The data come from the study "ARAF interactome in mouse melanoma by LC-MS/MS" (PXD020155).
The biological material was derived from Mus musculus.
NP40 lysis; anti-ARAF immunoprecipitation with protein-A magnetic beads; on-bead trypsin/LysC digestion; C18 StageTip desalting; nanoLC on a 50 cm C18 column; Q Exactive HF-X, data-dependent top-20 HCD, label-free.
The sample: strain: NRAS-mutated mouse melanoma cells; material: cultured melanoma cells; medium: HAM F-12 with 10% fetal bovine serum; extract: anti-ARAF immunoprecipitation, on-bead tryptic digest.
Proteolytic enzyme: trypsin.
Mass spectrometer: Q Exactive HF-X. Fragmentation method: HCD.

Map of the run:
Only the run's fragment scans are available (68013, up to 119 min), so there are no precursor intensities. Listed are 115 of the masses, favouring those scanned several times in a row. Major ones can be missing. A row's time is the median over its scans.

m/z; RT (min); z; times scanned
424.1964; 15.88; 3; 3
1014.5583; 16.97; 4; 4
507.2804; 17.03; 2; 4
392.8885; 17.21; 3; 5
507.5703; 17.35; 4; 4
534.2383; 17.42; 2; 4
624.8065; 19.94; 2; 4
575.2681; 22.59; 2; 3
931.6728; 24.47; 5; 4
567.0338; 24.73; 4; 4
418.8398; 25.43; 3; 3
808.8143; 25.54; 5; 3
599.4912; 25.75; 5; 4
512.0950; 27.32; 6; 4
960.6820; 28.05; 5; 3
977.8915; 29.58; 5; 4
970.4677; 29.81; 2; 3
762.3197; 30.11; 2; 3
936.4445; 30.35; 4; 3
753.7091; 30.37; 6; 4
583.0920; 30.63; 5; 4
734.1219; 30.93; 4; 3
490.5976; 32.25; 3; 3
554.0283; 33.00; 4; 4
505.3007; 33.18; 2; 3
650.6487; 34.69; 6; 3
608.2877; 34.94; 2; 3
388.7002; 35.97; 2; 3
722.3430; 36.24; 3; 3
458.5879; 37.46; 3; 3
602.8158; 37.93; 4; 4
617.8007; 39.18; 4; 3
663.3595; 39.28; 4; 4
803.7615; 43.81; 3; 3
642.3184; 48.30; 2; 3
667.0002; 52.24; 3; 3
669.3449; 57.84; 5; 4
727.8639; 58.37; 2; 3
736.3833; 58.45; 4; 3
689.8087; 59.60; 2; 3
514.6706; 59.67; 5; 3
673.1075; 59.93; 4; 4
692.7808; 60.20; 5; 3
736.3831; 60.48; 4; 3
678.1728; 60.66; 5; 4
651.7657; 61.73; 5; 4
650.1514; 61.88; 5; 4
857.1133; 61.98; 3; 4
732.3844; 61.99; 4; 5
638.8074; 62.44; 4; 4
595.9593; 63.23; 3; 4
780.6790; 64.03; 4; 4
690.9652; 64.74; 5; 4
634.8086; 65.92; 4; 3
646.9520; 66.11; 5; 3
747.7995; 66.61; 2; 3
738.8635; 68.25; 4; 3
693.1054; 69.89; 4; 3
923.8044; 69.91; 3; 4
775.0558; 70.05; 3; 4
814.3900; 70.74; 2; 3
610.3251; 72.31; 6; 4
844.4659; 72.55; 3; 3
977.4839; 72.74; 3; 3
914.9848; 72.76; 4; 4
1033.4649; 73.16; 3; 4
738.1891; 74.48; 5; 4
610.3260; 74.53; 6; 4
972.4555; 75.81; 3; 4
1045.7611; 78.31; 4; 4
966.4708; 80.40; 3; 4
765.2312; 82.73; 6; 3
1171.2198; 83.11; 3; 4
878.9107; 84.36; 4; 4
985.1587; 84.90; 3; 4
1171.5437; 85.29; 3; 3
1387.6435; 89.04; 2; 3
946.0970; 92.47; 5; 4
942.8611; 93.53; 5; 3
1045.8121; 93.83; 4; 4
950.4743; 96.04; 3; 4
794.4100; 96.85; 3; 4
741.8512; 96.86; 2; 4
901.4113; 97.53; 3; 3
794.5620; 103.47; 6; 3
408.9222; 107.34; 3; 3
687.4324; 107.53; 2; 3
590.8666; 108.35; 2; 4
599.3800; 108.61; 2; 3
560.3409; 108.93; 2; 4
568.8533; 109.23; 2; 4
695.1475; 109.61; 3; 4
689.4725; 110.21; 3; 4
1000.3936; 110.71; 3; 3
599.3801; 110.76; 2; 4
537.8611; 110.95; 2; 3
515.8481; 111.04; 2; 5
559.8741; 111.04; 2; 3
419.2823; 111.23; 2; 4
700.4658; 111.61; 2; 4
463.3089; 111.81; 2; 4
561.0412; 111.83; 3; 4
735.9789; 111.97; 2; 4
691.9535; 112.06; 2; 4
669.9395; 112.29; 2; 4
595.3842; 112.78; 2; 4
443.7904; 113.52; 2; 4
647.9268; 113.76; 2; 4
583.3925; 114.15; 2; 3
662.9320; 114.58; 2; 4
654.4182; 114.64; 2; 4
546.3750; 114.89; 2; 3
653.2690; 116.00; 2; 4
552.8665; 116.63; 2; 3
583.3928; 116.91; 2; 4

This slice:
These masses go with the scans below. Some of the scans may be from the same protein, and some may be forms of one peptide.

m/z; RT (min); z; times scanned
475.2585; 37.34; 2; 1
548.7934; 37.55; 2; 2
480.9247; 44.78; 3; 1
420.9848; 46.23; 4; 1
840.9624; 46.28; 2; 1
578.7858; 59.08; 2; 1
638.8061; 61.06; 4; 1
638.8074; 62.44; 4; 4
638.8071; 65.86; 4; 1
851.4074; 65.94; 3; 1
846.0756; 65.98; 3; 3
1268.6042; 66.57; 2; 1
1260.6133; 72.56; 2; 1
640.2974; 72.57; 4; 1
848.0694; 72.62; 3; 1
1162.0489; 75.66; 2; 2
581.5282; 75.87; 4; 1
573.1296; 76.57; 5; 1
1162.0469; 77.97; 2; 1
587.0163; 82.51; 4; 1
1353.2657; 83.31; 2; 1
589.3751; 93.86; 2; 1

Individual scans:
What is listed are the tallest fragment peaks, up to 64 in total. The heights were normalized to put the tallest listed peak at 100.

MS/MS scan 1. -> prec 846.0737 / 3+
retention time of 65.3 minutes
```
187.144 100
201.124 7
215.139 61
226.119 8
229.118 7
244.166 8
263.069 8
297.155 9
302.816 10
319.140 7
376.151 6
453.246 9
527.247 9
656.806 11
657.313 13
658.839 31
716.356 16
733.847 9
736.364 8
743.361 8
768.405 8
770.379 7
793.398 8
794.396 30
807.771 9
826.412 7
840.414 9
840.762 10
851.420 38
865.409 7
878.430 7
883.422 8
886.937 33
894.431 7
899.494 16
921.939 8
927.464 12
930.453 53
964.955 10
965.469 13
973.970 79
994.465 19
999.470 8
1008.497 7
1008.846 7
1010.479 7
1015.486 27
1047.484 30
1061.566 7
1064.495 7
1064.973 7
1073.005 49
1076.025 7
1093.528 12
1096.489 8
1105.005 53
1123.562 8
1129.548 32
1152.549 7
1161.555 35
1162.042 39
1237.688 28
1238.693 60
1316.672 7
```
Top candidate: TIIDM[Oxidation]SSANGVDYVIMGMPHRGR
Posterior probability: 0.90
Peak annotations: 187.144: a2, 201.124: int ID-CO, 215.139: b2, 229.118: int ID, 263.069: int DM[Oxidation], 376.151: int IDM[Oxidation], 658.839: y11 2+, 716.356: y12 2+, 736.364: y6-NH3, 794.396: y14 2+, 851.420: y15 2+, 878.430: y16-NH3 2+, 886.937: y16 2+, 921.939: y17-NH3 2+, 930.453: y17 2+, 973.970: y18 2+, 1015.486: y19-CH4SO 2+, 1047.484: y19 2+, 1073.005: y20-CH4SO 2+, 1096.489: y20-NH3 2+, 1105.005: y20 2+, 1316.672: y11

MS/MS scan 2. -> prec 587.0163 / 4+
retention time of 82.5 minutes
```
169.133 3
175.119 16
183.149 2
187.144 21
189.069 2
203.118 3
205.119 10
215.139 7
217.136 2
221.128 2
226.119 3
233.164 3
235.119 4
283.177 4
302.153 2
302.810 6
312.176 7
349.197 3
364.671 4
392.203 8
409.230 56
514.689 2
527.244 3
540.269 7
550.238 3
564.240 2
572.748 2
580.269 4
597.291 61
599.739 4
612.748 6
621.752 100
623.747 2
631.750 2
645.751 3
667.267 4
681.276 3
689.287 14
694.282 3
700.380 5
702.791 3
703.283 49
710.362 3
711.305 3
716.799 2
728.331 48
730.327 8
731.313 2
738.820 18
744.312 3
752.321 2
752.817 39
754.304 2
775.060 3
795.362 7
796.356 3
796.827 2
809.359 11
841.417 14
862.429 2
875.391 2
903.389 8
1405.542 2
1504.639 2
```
Top candidate: TIIDMSSANGVDYVIMGMPHR, carrying a calcium ion in place of two protons (+37.947 Da) at an undetermined site
Posterior probability: 0.40
Next best: something else, 0.60
Peak annotations: 175.119: y1, 187.144: a2, 189.069: int MG, 205.119: y3 2+, 215.139: b2, 235.119: int PH, 302.153: int IMG, 312.176: y2, 364.671: y6 2+, 392.203: y3-NH3, 409.230: y3, 540.269: y4, 580.269: y5-NH3, 597.291: y5, 711.305: y6-NH3, 728.331: y6, 841.417: y7, 1504.639: b14

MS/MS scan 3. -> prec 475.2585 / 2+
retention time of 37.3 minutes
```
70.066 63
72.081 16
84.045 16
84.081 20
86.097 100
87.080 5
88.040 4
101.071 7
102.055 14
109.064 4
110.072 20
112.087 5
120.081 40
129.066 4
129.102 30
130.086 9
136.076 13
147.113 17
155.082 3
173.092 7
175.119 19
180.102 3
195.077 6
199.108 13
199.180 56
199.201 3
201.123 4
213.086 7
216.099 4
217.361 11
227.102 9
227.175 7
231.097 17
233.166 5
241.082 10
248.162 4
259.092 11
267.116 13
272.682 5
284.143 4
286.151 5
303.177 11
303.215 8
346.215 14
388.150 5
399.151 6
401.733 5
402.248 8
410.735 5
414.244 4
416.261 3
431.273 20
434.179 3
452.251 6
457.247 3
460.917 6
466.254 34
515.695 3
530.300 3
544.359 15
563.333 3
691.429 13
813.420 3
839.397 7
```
Top candidate: EEFLQRK
Posterior probability: 0.99
Peak annotations: 84.045: E-H2O immonium, 84.081: K-NH3 immonium, 86.097: L/I immonium, 101.071: Q immonium, 102.055: a1, 112.087: R-NH3 immonium, 120.081: F immonium, 129.102: y1-H2O, 130.086: y1-NH3, 147.113: y1, 231.097: a2, 241.082: b2-H2O, 259.092: b2, 272.682: y4 2+, 303.215: y2, 346.215: y5 2+, 388.150: b3-H2O, 401.733: y6-H2O 2+, 410.735: y6 2+, 414.244: y3-NH3, 431.273: y3, 466.254: p-H2O 2+, 544.359: y4, 691.429: y5

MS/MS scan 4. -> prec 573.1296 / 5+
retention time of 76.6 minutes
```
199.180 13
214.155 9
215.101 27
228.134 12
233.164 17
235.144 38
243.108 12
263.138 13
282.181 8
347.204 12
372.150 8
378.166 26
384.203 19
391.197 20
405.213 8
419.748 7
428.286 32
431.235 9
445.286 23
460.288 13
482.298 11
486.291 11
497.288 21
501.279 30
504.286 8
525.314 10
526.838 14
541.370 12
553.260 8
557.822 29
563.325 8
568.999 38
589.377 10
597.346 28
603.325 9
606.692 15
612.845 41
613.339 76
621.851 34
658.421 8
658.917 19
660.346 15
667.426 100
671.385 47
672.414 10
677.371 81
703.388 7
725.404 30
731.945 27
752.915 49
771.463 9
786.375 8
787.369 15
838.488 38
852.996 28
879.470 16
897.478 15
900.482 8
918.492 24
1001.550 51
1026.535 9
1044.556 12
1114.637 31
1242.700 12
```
Top candidate: VFHLPTTTFIGGQEPALPLREIIRR
Posterior probability: 0.90
Peak annotations: 228.134: int IGG, 243.108: int GGQ, 282.181: int PAL, 372.150: int GGQE, 384.203: b3, 445.286: y11 3+, 497.288: b4, 526.838: y8 2+, 568.999: y15 3+, 606.692: y16 3+, 658.421: y11-H2O 2+, 658.917: y11-NH3 2+, 667.426: y11 2+, 677.371: b6-H2O, 731.945: y12 2+, 852.996: y15 2+, 879.470: b8-H2O, 897.478: b8, 1001.550: b19-H2O 2+, 1026.535: b9-H2O, 1044.556: b9
Probably mixed in: DVYVQLYLQHLTAR (3+), giving 215.101: b2, 347.204: y3, 378.166: b3, 460.288: y4, 597.346: y5, 725.404: y6, 838.488: y7, 1114.637: y9, 1242.700: y10

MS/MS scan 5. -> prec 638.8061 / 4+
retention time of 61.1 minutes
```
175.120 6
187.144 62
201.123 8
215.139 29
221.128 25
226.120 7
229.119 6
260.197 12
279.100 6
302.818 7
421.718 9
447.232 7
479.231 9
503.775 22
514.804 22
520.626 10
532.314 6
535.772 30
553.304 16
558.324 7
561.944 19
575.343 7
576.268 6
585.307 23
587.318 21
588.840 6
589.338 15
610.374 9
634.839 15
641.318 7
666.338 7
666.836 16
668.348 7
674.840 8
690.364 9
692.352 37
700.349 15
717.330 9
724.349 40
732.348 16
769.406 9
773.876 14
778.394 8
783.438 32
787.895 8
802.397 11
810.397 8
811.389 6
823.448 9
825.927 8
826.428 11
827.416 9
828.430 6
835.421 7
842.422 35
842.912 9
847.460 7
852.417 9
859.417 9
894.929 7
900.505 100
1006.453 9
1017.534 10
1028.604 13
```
Against scan 1, the neutral mass is about 16.00 Da heavier. The peaks in common include that scan's b2. Shifted by that mass, divided by the ion's charge: that scan's y11 2+ to 666.836, y12 2+ to 724.349, y14 2+ to 802.397, y15 2+ to 859.417, y16 2+ to 894.929.
Top candidate: TIIDM[Oxidation]SSANGVDYVIM[Oxidation]GMPHRGR
Posterior probability: 0.55
Next best: TIIDM[Oxidation]SSANGVDYVIMGM[Oxidation]PHRGR, 0.45
Same sequence; the site is what is uncertain.
Peak annotations, assuming the first: 175.120: y1, 187.144: a2, 215.139: b2, 447.232: y8-CH4SO 2+, 479.231: y8 2+, 503.775: y9-CH4SO 2+, 535.772: y9 2+, 553.304: y10-CH4SO 2+, 585.307: y10 2+, 634.839: y11-CH4SO 2+, 666.836: y11 2+, 692.352: y12-CH4SO 2+, 700.349: b7-CH4SO, 724.349: y12 2+, 773.876: y13 2+, 802.397: y14 2+, 827.416: y15-CH4SO 2+, 859.417: y15 2+, 894.929: y16 2+, 1006.453: b10
Probably mixed in: TFKPIDLSDLK (2+), giving 260.197: y2, 575.343: y5, 690.364: y6, 900.505: y8, 1028.604: y9

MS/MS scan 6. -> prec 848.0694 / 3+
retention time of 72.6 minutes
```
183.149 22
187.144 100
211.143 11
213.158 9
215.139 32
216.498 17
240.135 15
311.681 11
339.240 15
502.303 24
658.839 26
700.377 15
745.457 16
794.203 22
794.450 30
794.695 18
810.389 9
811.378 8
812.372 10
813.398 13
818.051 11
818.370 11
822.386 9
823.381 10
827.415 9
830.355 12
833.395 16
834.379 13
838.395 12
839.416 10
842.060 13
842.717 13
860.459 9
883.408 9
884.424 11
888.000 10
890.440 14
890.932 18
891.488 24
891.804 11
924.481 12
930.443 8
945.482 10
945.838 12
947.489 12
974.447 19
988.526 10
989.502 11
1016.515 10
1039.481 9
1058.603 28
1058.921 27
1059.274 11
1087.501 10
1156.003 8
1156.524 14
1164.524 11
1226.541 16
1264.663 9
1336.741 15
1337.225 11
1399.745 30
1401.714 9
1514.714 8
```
Top candidate: TIIDMSSANGVDYVIMGMPHRGR, carrying a sodium ion in place of a proton (+21.982 Da) at an undetermined site
Posterior probability: 0.40
Next best: something else, 0.60
Peak annotations: 187.144: a2, 215.139: b2, 311.681: y5 2+, 658.839: y11 2+, 842.060: p-H2O 3+, 930.443: y17 2+, 1039.481: y19 2+, 1156.003: y21-NH3 2+, 1164.524: y21 2+, 1226.541: b12

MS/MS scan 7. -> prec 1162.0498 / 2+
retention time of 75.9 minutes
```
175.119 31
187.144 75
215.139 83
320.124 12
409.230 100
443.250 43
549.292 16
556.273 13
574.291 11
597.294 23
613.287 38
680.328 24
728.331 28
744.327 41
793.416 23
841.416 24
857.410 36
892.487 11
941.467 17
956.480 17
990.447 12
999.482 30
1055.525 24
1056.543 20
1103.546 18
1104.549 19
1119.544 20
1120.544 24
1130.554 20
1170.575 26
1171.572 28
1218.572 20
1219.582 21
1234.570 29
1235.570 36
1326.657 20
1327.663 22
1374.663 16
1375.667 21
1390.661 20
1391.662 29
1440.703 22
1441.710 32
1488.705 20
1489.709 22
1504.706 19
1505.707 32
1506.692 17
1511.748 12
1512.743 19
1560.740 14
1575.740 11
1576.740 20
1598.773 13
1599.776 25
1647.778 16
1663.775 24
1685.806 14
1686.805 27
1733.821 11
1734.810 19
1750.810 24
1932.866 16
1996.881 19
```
Top candidate: TIIDMSSANGVDYVIMGM[Oxidation]PHR
Posterior probability: 0.70
Next best: TIIDMSSANGVDYVIM[Oxidation]GMPHR, 0.30
Same sequence; the site is what is uncertain.
Peak annotations, assuming the first: 175.119: y1, 187.144: a2, 215.139: b2, 409.230: y3, 443.250: b4, 549.292: y5-CH4SO, 574.291: b5, 613.287: y5, 680.328: y6-CH4SO, 744.327: y6, 793.416: y7-CH4SO, 857.410: y7, 892.487: y8-CH4SO, 956.480: y8, 990.447: b10, 1119.544: y9, 1120.544: y9 isotope, 1170.575: y10-CH4SO, 1171.572: y10-CH4SO isotope, 1234.570: y10, 1235.570: y10 isotope, 1326.657: y12-CH4SO, 1327.663: y12-CH4SO isotope, 1390.661: y12, 1391.662: y12 isotope, 1440.703: y13-CH4SO, 1441.710: y13-CH4SO isotope, 1504.706: y13, 1505.707: y13 isotope, 1511.748: y14-CH4SO, 1512.743: y14-CH4SO isotope, 1575.740: y14, 1576.740: y14 isotope, 1598.773: y15-CH4SO, 1685.806: y16-CH4SO, 1686.805: y16-CH4SO isotope, 1750.810: b17-NH3

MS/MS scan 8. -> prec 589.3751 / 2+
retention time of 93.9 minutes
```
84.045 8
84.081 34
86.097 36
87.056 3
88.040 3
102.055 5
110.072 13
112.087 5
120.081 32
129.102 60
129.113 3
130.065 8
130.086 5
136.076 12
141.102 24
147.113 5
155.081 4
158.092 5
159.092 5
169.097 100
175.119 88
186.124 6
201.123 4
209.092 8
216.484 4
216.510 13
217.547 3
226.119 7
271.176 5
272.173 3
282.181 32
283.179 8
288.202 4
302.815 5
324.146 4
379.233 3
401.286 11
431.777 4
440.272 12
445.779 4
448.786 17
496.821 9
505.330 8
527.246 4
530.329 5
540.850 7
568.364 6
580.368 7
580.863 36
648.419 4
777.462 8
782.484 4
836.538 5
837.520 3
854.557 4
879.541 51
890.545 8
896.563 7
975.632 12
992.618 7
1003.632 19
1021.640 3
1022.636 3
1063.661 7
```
Top candidate: PALPLREIIR
Posterior probability: 0.99
Peak annotations: 84.045: E-H2O immonium, 86.097: L/I immonium, 102.055: E immonium, 112.087: R-NH3 immonium, 129.113: R immonium, 141.102: a2, 158.092: y1-NH3, 169.097: b2, 175.119: y1, 271.176: y2-NH3, 282.181: b3, 288.202: y2, 379.233: b4, 401.286: y3, 440.272: y7-NH3 2+, 445.779: b8 2+, 448.786: y7 2+, 496.821: y8-NH3 2+, 505.330: y8 2+, 530.329: y4, 540.850: y9 2+, 580.368: p-H2O 2+, 580.863: p-NH3 2+, 648.419: b6, 777.462: b7, 782.484: y6-NH3, 879.541: y7-NH3, 890.545: b8, 896.563: y7, 975.632: a9, 992.618: y8-NH3, 1003.632: b9, 1063.661: y9-NH3

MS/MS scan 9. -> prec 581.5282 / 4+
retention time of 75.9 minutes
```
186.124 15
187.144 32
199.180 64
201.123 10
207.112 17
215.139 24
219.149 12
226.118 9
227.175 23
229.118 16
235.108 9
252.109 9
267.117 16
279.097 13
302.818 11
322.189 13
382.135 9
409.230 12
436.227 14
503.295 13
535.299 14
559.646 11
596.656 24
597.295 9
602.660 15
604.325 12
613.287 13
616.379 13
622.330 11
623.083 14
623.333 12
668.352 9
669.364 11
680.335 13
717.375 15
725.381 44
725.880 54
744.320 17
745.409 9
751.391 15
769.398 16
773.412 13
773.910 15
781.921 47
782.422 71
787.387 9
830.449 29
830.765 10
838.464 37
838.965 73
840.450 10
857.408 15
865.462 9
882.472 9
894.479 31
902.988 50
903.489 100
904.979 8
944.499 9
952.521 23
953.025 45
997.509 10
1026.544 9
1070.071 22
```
Top candidate: TIIDMSSANGVDYVIMGM[Oxidation]PHR
Posterior probability: 0.65
Next best: TIIDMSSANGVDYVIM[Oxidation]GMPHR, 0.25
Same sequence; the site is what is uncertain.
Peak annotations, assuming the first: 187.144: a2, 215.139: b2, 409.230: y3, 613.287: y5, 744.320: y6, 857.408: y7

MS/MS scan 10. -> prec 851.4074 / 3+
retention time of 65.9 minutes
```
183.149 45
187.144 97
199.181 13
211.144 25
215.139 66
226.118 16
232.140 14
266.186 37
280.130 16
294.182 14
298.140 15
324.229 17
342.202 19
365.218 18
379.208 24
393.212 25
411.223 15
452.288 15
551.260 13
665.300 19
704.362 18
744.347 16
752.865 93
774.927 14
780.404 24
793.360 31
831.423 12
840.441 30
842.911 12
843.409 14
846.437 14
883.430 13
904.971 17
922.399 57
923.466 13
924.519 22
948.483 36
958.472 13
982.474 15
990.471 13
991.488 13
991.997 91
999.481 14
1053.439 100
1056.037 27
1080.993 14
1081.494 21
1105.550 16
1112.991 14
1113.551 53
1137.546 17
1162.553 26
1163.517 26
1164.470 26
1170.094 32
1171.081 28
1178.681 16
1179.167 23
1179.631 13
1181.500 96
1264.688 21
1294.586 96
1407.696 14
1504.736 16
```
Top candidate: TIIDM[Oxidation]SSANGVDYVIM[Oxidation]GMPHRGR
Posterior probability: 0.25
Next best: TIIDM[Oxidation]SSANGVDYVIMGM[Oxidation]PHRGR, 0.20; TIIDMSSANGVDYVIM[Oxidation]GM[Oxidation]PHRGR, 0.15; something else, 0.40
Same sequence; the site is what is uncertain.
Peak annotations, assuming the first: 187.144: a2, 215.139: b2, 232.140: y2, 1080.993: y20-CH4SO 2+, 1081.494: y20-CH4SO 2+ isotope, 1112.991: y20 2+

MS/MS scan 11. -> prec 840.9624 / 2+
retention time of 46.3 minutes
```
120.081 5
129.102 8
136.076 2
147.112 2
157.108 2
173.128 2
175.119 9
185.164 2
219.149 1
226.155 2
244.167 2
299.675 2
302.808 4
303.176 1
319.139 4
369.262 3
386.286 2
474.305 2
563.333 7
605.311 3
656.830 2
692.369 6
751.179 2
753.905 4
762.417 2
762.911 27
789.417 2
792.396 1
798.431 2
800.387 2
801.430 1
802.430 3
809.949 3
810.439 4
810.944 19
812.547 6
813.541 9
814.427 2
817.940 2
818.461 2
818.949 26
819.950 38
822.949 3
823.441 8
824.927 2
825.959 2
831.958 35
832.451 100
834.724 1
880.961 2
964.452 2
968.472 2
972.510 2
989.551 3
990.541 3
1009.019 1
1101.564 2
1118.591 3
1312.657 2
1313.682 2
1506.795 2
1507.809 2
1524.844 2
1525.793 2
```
Top candidate: LVRSTRFEEFLQR
Posterior probability: 0.99
Peak annotations: 120.081: F immonium, 157.108: y1-H2O, 175.119: y1, 185.164: a2, 303.176: y2, 369.262: b3, 563.333: y4, 656.830: y10 2+, 692.369: y5, 753.905: b12 2+, 831.958: p-H2O 2+, 832.451: p-NH3 2+, 968.472: y7, 972.510: b8-NH3, 989.551: b8, 1101.564: b9-NH3, 1118.591: b9, 1312.657: y10, 1506.795: b12, 1507.809: b12 isotope

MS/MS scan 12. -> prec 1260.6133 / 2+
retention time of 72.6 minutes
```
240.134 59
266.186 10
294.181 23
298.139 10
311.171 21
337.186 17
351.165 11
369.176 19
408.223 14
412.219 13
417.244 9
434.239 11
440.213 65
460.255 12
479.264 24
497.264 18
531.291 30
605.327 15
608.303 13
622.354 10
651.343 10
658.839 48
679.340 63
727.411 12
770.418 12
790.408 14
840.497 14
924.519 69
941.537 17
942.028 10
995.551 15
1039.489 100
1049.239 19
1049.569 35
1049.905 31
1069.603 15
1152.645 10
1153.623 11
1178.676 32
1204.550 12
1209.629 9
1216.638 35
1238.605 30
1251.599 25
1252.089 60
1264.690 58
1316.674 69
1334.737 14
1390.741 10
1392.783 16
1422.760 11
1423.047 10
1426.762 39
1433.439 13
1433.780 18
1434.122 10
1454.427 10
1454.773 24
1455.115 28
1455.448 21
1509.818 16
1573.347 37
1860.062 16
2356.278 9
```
Against scan 1, this peptide measures about 15.99 Da lighter. Shared peaks include that scan's y11 and y11 2+. Moved by the same mass, divided by the ion's charge: that scan's y19 2+ to 1039.489.
Top candidate: TIIDMSSANGVDYVIMGMPHRGR
Posterior probability: 0.60
Next best: something else, 0.40
Peak annotations: 605.327: y5-NH3, 622.354: y5, 658.839: y11 2+, 1039.489: y19 2+, 1204.550: b12, 1251.599: p-H2O 2+, 1252.089: p-NH3 2+, 1316.674: y11

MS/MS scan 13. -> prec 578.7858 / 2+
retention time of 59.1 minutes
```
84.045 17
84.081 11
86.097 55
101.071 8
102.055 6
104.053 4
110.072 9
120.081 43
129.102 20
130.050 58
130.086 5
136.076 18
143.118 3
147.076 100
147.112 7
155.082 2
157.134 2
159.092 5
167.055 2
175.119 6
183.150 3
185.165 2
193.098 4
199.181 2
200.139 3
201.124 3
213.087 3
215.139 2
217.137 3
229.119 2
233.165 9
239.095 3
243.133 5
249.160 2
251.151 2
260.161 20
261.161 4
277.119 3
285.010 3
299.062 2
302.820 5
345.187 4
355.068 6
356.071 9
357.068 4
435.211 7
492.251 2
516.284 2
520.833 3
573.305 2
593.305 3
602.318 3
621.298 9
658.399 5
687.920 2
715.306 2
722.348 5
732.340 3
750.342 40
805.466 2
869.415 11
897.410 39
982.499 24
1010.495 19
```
Top candidate: STRFEEFLQ
Posterior probability: 0.99
Peak annotations: 84.045: E-H2O immonium, 86.097: L/I immonium, 101.071: Q immonium, 102.055: E immonium, 120.081: F immonium, 130.050: y1-NH3, 147.076: y1, 233.165: int FL-CO, 243.133: y2-NH3, 260.161: y2, 261.161: int FL, 277.119: int FE, 345.187: b3, 492.251: b4, 593.305: a5, 621.298: b5, 722.348: a6, 750.342: b6, 869.415: a7, 897.410: b7, 982.499: a8, 1010.495: b8

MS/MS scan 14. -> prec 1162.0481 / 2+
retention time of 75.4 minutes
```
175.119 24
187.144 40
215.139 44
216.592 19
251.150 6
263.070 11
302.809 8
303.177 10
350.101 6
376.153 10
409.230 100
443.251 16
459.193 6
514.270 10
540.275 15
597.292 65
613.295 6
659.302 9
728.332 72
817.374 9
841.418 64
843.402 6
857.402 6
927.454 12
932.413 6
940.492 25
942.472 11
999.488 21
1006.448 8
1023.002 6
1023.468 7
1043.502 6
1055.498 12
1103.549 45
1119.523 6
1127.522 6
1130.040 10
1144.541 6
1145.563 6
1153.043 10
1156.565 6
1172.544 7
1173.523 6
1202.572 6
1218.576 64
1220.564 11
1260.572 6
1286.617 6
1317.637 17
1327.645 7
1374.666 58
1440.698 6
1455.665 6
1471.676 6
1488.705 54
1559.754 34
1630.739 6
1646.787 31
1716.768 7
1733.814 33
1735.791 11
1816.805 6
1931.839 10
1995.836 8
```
Top candidate: TIIDM[Oxidation]SSANGVDYVIMGMPHR
Posterior probability: 0.99
Peak annotations: 175.119: y1, 187.144: a2, 215.139: b2, 263.070: int DM[Oxidation], 350.101: int DM[Oxidation]S, 376.153: int IDM[Oxidation], 409.230: y3, 443.251: b4, 540.275: y4, 597.292: y5, 659.302: b6-H2O, 728.332: y6, 817.374: b8-H2O, 841.418: y7, 932.413: b9-NH3, 940.492: y8, 1006.448: b10, 1103.549: y9, 1153.043: p-H2O 2+, 1218.576: y10, 1317.637: y11, 1374.666: y12, 1471.676: y13-NH3, 1488.705: y13, 1559.754: y14, 1646.787: y15, 1716.768: y16-NH3, 1733.814: y16

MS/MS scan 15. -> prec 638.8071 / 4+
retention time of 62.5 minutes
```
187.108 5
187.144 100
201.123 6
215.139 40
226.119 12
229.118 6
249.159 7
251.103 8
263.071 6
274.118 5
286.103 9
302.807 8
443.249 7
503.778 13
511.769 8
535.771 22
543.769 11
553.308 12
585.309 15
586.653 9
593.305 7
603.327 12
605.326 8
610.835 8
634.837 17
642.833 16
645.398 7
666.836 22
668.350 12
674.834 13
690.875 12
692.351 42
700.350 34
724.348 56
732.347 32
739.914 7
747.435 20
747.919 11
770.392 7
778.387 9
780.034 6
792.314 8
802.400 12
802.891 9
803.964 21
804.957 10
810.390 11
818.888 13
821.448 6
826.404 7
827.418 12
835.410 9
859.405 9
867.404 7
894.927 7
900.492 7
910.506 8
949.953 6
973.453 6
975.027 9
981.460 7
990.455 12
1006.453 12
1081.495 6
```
Top candidate: TIIDM[Oxidation]SSANGVDYVIMGM[Oxidation]PHRGR
Posterior probability: 0.45
Next best: TIIDM[Oxidation]SSANGVDYVIM[Oxidation]GMPHRGR, 0.45; TIIDMSSANGVDYVIM[Oxidation]GM[Oxidation]PHRGR, 0.10
Same sequence; the site is what is uncertain.
Peak annotations, assuming the first: 187.144: a2, 215.139: b2, 443.249: b4, 535.771: y9 2+, 553.308: y10-CH4SO 2+, 585.309: y10 2+, 605.326: y5-NH3, 634.837: y11-CH4SO 2+, 666.836: y11 2+, 692.351: y12-CH4SO 2+, 700.350: b7-CH4SO, 724.348: y12 2+, 770.392: y14-CH4SO 2+, 780.034: y21 3+, 802.400: y14 2+, 826.404: y7, 827.418: y15-CH4SO 2+, 859.405: y15 2+, 894.927: y16 2+, 973.453: y18-NH3 2+, 1006.453: b10

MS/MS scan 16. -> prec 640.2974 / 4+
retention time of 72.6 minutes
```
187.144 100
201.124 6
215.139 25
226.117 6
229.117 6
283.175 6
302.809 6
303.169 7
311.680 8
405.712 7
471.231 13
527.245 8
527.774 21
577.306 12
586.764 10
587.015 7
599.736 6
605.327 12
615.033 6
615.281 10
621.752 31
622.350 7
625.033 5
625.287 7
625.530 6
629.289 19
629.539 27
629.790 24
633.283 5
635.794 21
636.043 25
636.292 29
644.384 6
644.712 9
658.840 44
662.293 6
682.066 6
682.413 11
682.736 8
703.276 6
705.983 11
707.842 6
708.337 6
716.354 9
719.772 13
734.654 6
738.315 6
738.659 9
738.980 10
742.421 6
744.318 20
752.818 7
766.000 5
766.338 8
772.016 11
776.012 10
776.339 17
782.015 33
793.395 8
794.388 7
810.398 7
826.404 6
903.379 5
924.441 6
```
Top candidate: unassigned

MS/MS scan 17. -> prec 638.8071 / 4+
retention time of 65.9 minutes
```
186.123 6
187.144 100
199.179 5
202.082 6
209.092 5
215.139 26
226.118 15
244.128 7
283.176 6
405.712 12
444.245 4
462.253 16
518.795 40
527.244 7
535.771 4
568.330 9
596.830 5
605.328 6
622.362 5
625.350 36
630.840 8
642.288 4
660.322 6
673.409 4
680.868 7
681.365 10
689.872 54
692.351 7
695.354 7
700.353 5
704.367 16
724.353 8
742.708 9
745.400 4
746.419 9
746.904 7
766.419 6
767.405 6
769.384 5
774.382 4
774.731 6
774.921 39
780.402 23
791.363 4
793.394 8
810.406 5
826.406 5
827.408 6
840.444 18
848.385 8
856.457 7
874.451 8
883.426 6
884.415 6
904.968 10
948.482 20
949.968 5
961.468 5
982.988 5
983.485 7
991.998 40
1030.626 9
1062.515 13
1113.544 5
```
Top candidate: TIIDM[Oxidation]SSANGVDYVIM[Oxidation]GMPHRGR
Posterior probability: 0.55
Next best: something else, 0.45
Peak annotations: 187.144: a2, 215.139: b2, 405.712: y7 2+, 535.771: y9 2+, 605.328: y5-NH3, 622.362: y5, 692.351: y12-CH4SO 2+, 700.353: b7-CH4SO, 724.353: y12 2+, 793.394: y7-NH3, 810.406: y7

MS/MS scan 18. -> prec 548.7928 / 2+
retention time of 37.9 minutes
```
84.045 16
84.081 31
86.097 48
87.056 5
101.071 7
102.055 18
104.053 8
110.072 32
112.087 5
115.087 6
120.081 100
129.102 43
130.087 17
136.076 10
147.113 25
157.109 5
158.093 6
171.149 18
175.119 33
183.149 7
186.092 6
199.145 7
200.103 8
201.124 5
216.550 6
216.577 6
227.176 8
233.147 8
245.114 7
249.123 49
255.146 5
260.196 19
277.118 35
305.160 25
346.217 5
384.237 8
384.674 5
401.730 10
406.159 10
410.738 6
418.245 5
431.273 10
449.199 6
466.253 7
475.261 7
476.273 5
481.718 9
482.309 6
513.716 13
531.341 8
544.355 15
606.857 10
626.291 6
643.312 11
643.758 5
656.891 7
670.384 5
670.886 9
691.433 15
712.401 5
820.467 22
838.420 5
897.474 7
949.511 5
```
Relative to scan 3, this peptide measures about 147.07 Da heavier. Recurring here: that scan's y1, y3, y4, y5 2+ and y6 2+. Shifted by that mass: that scan's b2 to 406.159 (b3 here).
Top candidate: FEEFLQRK
Posterior probability: 0.99
Peak annotations: 84.045: E-H2O immonium, 84.081: K-NH3 immonium, 86.097: L/I immonium, 101.071: Q immonium, 102.055: E immonium, 112.087: R-NH3 immonium, 120.081: F immonium, 129.102: y1-H2O, 130.087: y1-NH3, 147.113: y1, 249.123: a2, 277.118: b2, 346.217: y5 2+, 401.730: y6-H2O 2+, 406.159: b3, 410.738: y6 2+, 431.273: y3, 466.253: y7-H2O 2+, 475.261: y7 2+, 544.355: y4, 820.467: y6, 949.511: y7

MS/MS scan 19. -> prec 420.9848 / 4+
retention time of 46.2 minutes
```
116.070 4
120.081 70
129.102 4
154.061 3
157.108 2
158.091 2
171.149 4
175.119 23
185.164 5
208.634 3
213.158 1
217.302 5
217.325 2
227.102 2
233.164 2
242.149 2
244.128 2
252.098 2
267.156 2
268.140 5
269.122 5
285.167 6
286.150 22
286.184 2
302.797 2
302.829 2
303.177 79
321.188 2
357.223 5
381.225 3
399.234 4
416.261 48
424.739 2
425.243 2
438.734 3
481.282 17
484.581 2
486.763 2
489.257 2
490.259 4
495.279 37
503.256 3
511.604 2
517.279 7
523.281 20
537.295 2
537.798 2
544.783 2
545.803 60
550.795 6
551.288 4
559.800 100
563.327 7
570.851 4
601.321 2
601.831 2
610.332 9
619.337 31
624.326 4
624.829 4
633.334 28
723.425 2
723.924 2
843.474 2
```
The same neutral mass as scan 11, at another charge and at about the same time. Shared peaks include scan 11's y1, y2 and y4.
Top candidate: LVRSTRFEEFLQR
Posterior probability: 0.99
Peak annotations: 120.081: F immonium, 157.108: y1-H2O, 158.091: y1-NH3, 175.119: y1, 185.164: a2, 208.634: y3 2+, 213.158: b2, 242.149: int LQ, 285.167: y2-H2O, 286.150: y2-NH3, 303.177: y2, 357.223: b6 2+, 399.234: y3-NH3, 416.261: y3, 486.763: b8-NH3 2+, 490.259: y11 3+, 495.279: b8 2+, 523.281: y12 3+, 550.795: b9-H2O 2+, 551.288: b9-NH3 2+, 559.800: b9 2+, 563.327: y4, 624.326: b10-H2O 2+, 624.829: b10-H2O 2+ isotope, 633.334: b10 2+, 843.474: b7-NH3

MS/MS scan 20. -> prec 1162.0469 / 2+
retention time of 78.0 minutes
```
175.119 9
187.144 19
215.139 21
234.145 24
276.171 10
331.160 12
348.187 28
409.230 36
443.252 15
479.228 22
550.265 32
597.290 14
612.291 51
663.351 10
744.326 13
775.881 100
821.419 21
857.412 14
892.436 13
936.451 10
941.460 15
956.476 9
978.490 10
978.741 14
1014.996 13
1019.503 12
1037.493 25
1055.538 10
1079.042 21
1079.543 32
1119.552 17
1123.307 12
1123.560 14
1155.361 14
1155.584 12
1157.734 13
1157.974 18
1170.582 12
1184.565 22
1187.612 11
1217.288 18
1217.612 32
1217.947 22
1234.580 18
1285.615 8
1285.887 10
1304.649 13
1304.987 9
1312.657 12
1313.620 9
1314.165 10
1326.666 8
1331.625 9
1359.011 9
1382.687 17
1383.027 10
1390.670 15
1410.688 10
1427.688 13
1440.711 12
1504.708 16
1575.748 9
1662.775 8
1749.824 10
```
The same precursor as scan 14, but 3 min later. A modification may sit on another residue here, which would move the fragments between the two sites. The peaks in common include that scan's b2, b4, y1, y3 and y5.
Top candidate: TIIDMSSANGVDYVIM[Oxidation]GMPHR
Posterior probability: 0.90
Next best: TIIDMSSANGVDYVIMGM[Oxidation]PHR, 0.10
Same sequence; the site is what is uncertain.
Peak annotations, assuming the first: 175.119: y1, 187.144: a2, 215.139: b2, 409.230: y3, 443.252: b4, 597.290: y5, 744.326: y6, 857.412: y7, 956.476: y8, 1119.552: y9, 1170.582: y10-CH4SO, 1234.580: y10, 1326.666: y12-CH4SO, 1390.670: y12, 1440.711: y13-CH4SO, 1504.708: y13, 1575.748: y14, 1662.775: y15, 1749.824: y16

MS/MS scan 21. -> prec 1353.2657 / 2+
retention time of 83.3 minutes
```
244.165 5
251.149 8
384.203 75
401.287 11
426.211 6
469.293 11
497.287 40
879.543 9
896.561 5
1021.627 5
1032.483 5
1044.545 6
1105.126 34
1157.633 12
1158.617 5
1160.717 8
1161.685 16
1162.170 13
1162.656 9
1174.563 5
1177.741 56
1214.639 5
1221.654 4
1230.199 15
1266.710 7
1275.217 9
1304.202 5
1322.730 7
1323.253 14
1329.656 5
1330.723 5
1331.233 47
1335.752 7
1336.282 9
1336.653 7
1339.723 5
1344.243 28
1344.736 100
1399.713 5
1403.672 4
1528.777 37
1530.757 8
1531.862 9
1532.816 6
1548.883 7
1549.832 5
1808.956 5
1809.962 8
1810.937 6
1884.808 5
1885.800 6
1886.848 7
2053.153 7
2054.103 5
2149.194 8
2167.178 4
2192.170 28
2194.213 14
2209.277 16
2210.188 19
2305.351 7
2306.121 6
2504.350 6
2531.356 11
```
Relative to scan 4, the neutral mass is about 156.09 Da lighter. Shared peaks include scan 4's b3, b4 and b9.
Top candidate: VFHLPTTTFIGGQEPALPLREIIR
Posterior probability: 0.90
Peak annotations: 251.149: int HL, 384.203: b3, 401.287: y3, 469.293: a4, 497.287: b4, 879.543: y7-NH3, 896.561: y7, 1044.545: b9, 1105.126: y20 2+, 1157.633: b10, 1160.717: y10-NH3, 1161.685: y21 2+, 1177.741: y10, 1214.639: b11, 1230.199: y22 2+, 1344.243: p-H2O 2+, 1344.736: p-NH3 2+, 1399.713: b13, 1528.777: b14, 1531.862: y14-NH3, 1548.883: y14, 1809.962: b17, 2192.170: y20-NH3, 2209.277: y20, 2531.356: b23

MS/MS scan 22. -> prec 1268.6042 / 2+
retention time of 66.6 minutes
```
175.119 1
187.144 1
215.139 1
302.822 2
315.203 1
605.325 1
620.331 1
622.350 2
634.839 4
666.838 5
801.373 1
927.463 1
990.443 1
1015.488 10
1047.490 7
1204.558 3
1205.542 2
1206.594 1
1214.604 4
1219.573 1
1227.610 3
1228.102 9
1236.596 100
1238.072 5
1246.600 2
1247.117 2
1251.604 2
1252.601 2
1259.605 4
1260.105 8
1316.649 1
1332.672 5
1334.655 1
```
Relative to scan 14, the neutral mass is about 213.11 Da heavier. Shared peaks include scan 14's b2 and y1. Moved by the same mass: scan 14's y3 to 622.350 (y5 here).
Top candidate: TIIDMSSANGVDYVIM[Oxidation]GMPHRGR
Posterior probability: 0.55
Next best: TIIDMSSANGVDYVIMGM[Oxidation]PHRGR, 0.35
Same sequence; the site is what is uncertain.
Peak annotations, assuming the first: 175.119: y1, 187.144: a2, 215.139: b2, 605.325: y5-NH3, 622.350: y5, 634.839: y11-CH4SO 2+, 666.838: y11 2+, 801.373: b8-H2O, 990.443: b10, 1015.488: y19-CH4SO 2+, 1047.490: y19 2+, 1204.558: b12, 1259.605: p-H2O 2+, 1260.105: p-NH3 2+, 1332.672: y11

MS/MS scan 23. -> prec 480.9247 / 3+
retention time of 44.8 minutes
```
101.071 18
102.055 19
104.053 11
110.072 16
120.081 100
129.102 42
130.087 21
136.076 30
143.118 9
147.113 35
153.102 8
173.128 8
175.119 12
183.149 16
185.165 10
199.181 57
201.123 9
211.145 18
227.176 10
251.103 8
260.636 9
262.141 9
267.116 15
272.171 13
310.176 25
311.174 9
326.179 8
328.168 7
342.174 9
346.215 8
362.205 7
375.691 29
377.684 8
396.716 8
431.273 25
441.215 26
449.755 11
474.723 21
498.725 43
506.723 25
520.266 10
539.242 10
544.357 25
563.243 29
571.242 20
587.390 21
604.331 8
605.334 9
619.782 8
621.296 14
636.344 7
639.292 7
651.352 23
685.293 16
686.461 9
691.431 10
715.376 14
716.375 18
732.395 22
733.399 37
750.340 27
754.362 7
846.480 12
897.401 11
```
Against scan 13, this peptide measures about 284.20 Da heavier. Recurring here: scan 13's b5, b6 and b7. Moved by the same mass: scan 13's y1 to 431.273 (y3 here), y2 to 544.357 (y4 here).
Top candidate: STRFEEFLQRK
Posterior probability: 0.99
Peak annotations: 101.071: Q immonium, 102.055: E immonium, 120.081: F immonium, 129.102: y1-H2O, 130.087: y1-NH3, 147.113: y1, 346.215: y5 2+, 431.273: y3, 544.357: y4, 621.296: b5, 691.431: y5, 750.340: b6, 897.401: b7

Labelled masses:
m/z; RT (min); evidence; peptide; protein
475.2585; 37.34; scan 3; EEFLQRK; Ogdh (or a close relative)
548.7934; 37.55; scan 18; FEEFLQRK; Ogdh
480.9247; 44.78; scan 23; STRFEEFLQRK; Ogdh
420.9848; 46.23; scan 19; LVRSTRFEEFLQR; Ogdh
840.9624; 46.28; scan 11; LVRSTRFEEFLQR; Ogdh
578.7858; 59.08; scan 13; STRFEEFLQ; Ogdh
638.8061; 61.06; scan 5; TIIDM[Oxidation]SSANGVDYVIM[Oxidation]GMPHRGR (site uncertain); Ogdh
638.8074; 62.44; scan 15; TIIDM[Oxidation]SSANGVDYVIMGM[Oxidation]PHRGR (site uncertain); Ogdh
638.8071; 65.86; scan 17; TIIDM[Oxidation]SSANGVDYVIM[Oxidation]GMPHRGR (uncertain); Ogdh, if the peptide is right
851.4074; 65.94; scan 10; TIIDM[Oxidation]SSANGVDYVIM[Oxidation]GMPHRGR (only a guess); Ogdh, if the peptide is right
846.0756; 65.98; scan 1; TIIDM[Oxidation]SSANGVDYVIMGMPHRGR; Ogdh
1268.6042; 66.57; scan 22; TIIDMSSANGVDYVIM[Oxidation]GMPHRGR (site uncertain); Ogdh
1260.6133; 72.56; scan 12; TIIDMSSANGVDYVIMGMPHRGR (uncertain); Ogdh, if the peptide is right
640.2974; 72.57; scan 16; unknown; -
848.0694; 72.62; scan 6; TIIDMSSANGVDYVIMGMPHRGR and a sodium ion in place of a proton (+21.982 Da), position not fixed by the fragments (only a guess); Ogdh, if the peptide is right
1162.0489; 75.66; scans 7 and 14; TIIDM[Oxidation]SSANGVDYVIMGMPHR; Ogdh
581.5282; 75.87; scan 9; TIIDMSSANGVDYVIMGM[Oxidation]PHR (site uncertain); Ogdh
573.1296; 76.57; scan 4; VFHLPTTTFIGGQEPALPLREIIRR; Ogdh
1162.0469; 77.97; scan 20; TIIDMSSANGVDYVIM[Oxidation]GMPHR (site uncertain); Ogdh
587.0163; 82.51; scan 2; TIIDMSSANGVDYVIMGMPHR with a calcium ion in place of two protons (+37.947 Da) (unlocalised) (only a guess); Ogdh, if the peptide is right
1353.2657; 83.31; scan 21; VFHLPTTTFIGGQEPALPLREIIR; Ogdh
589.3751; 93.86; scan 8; PALPLREIIR; Ogdh

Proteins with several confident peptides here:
- Scans 1, 3, 4, 5, 7, 8, 9, 11, 13, 14, 15, 18, 19, 20, 21, 22 and 23: 10 peptides of 2-oxoglutarate dehydrogenase complex component E1 (Ogdh, Q60597). These scans cover residues 185-209, 258-271 and 292-314 of its 1023 residues. 1 of the peptides could also come from a close relative. Scans 2, 6, 10, 12 and 17 may belong here too.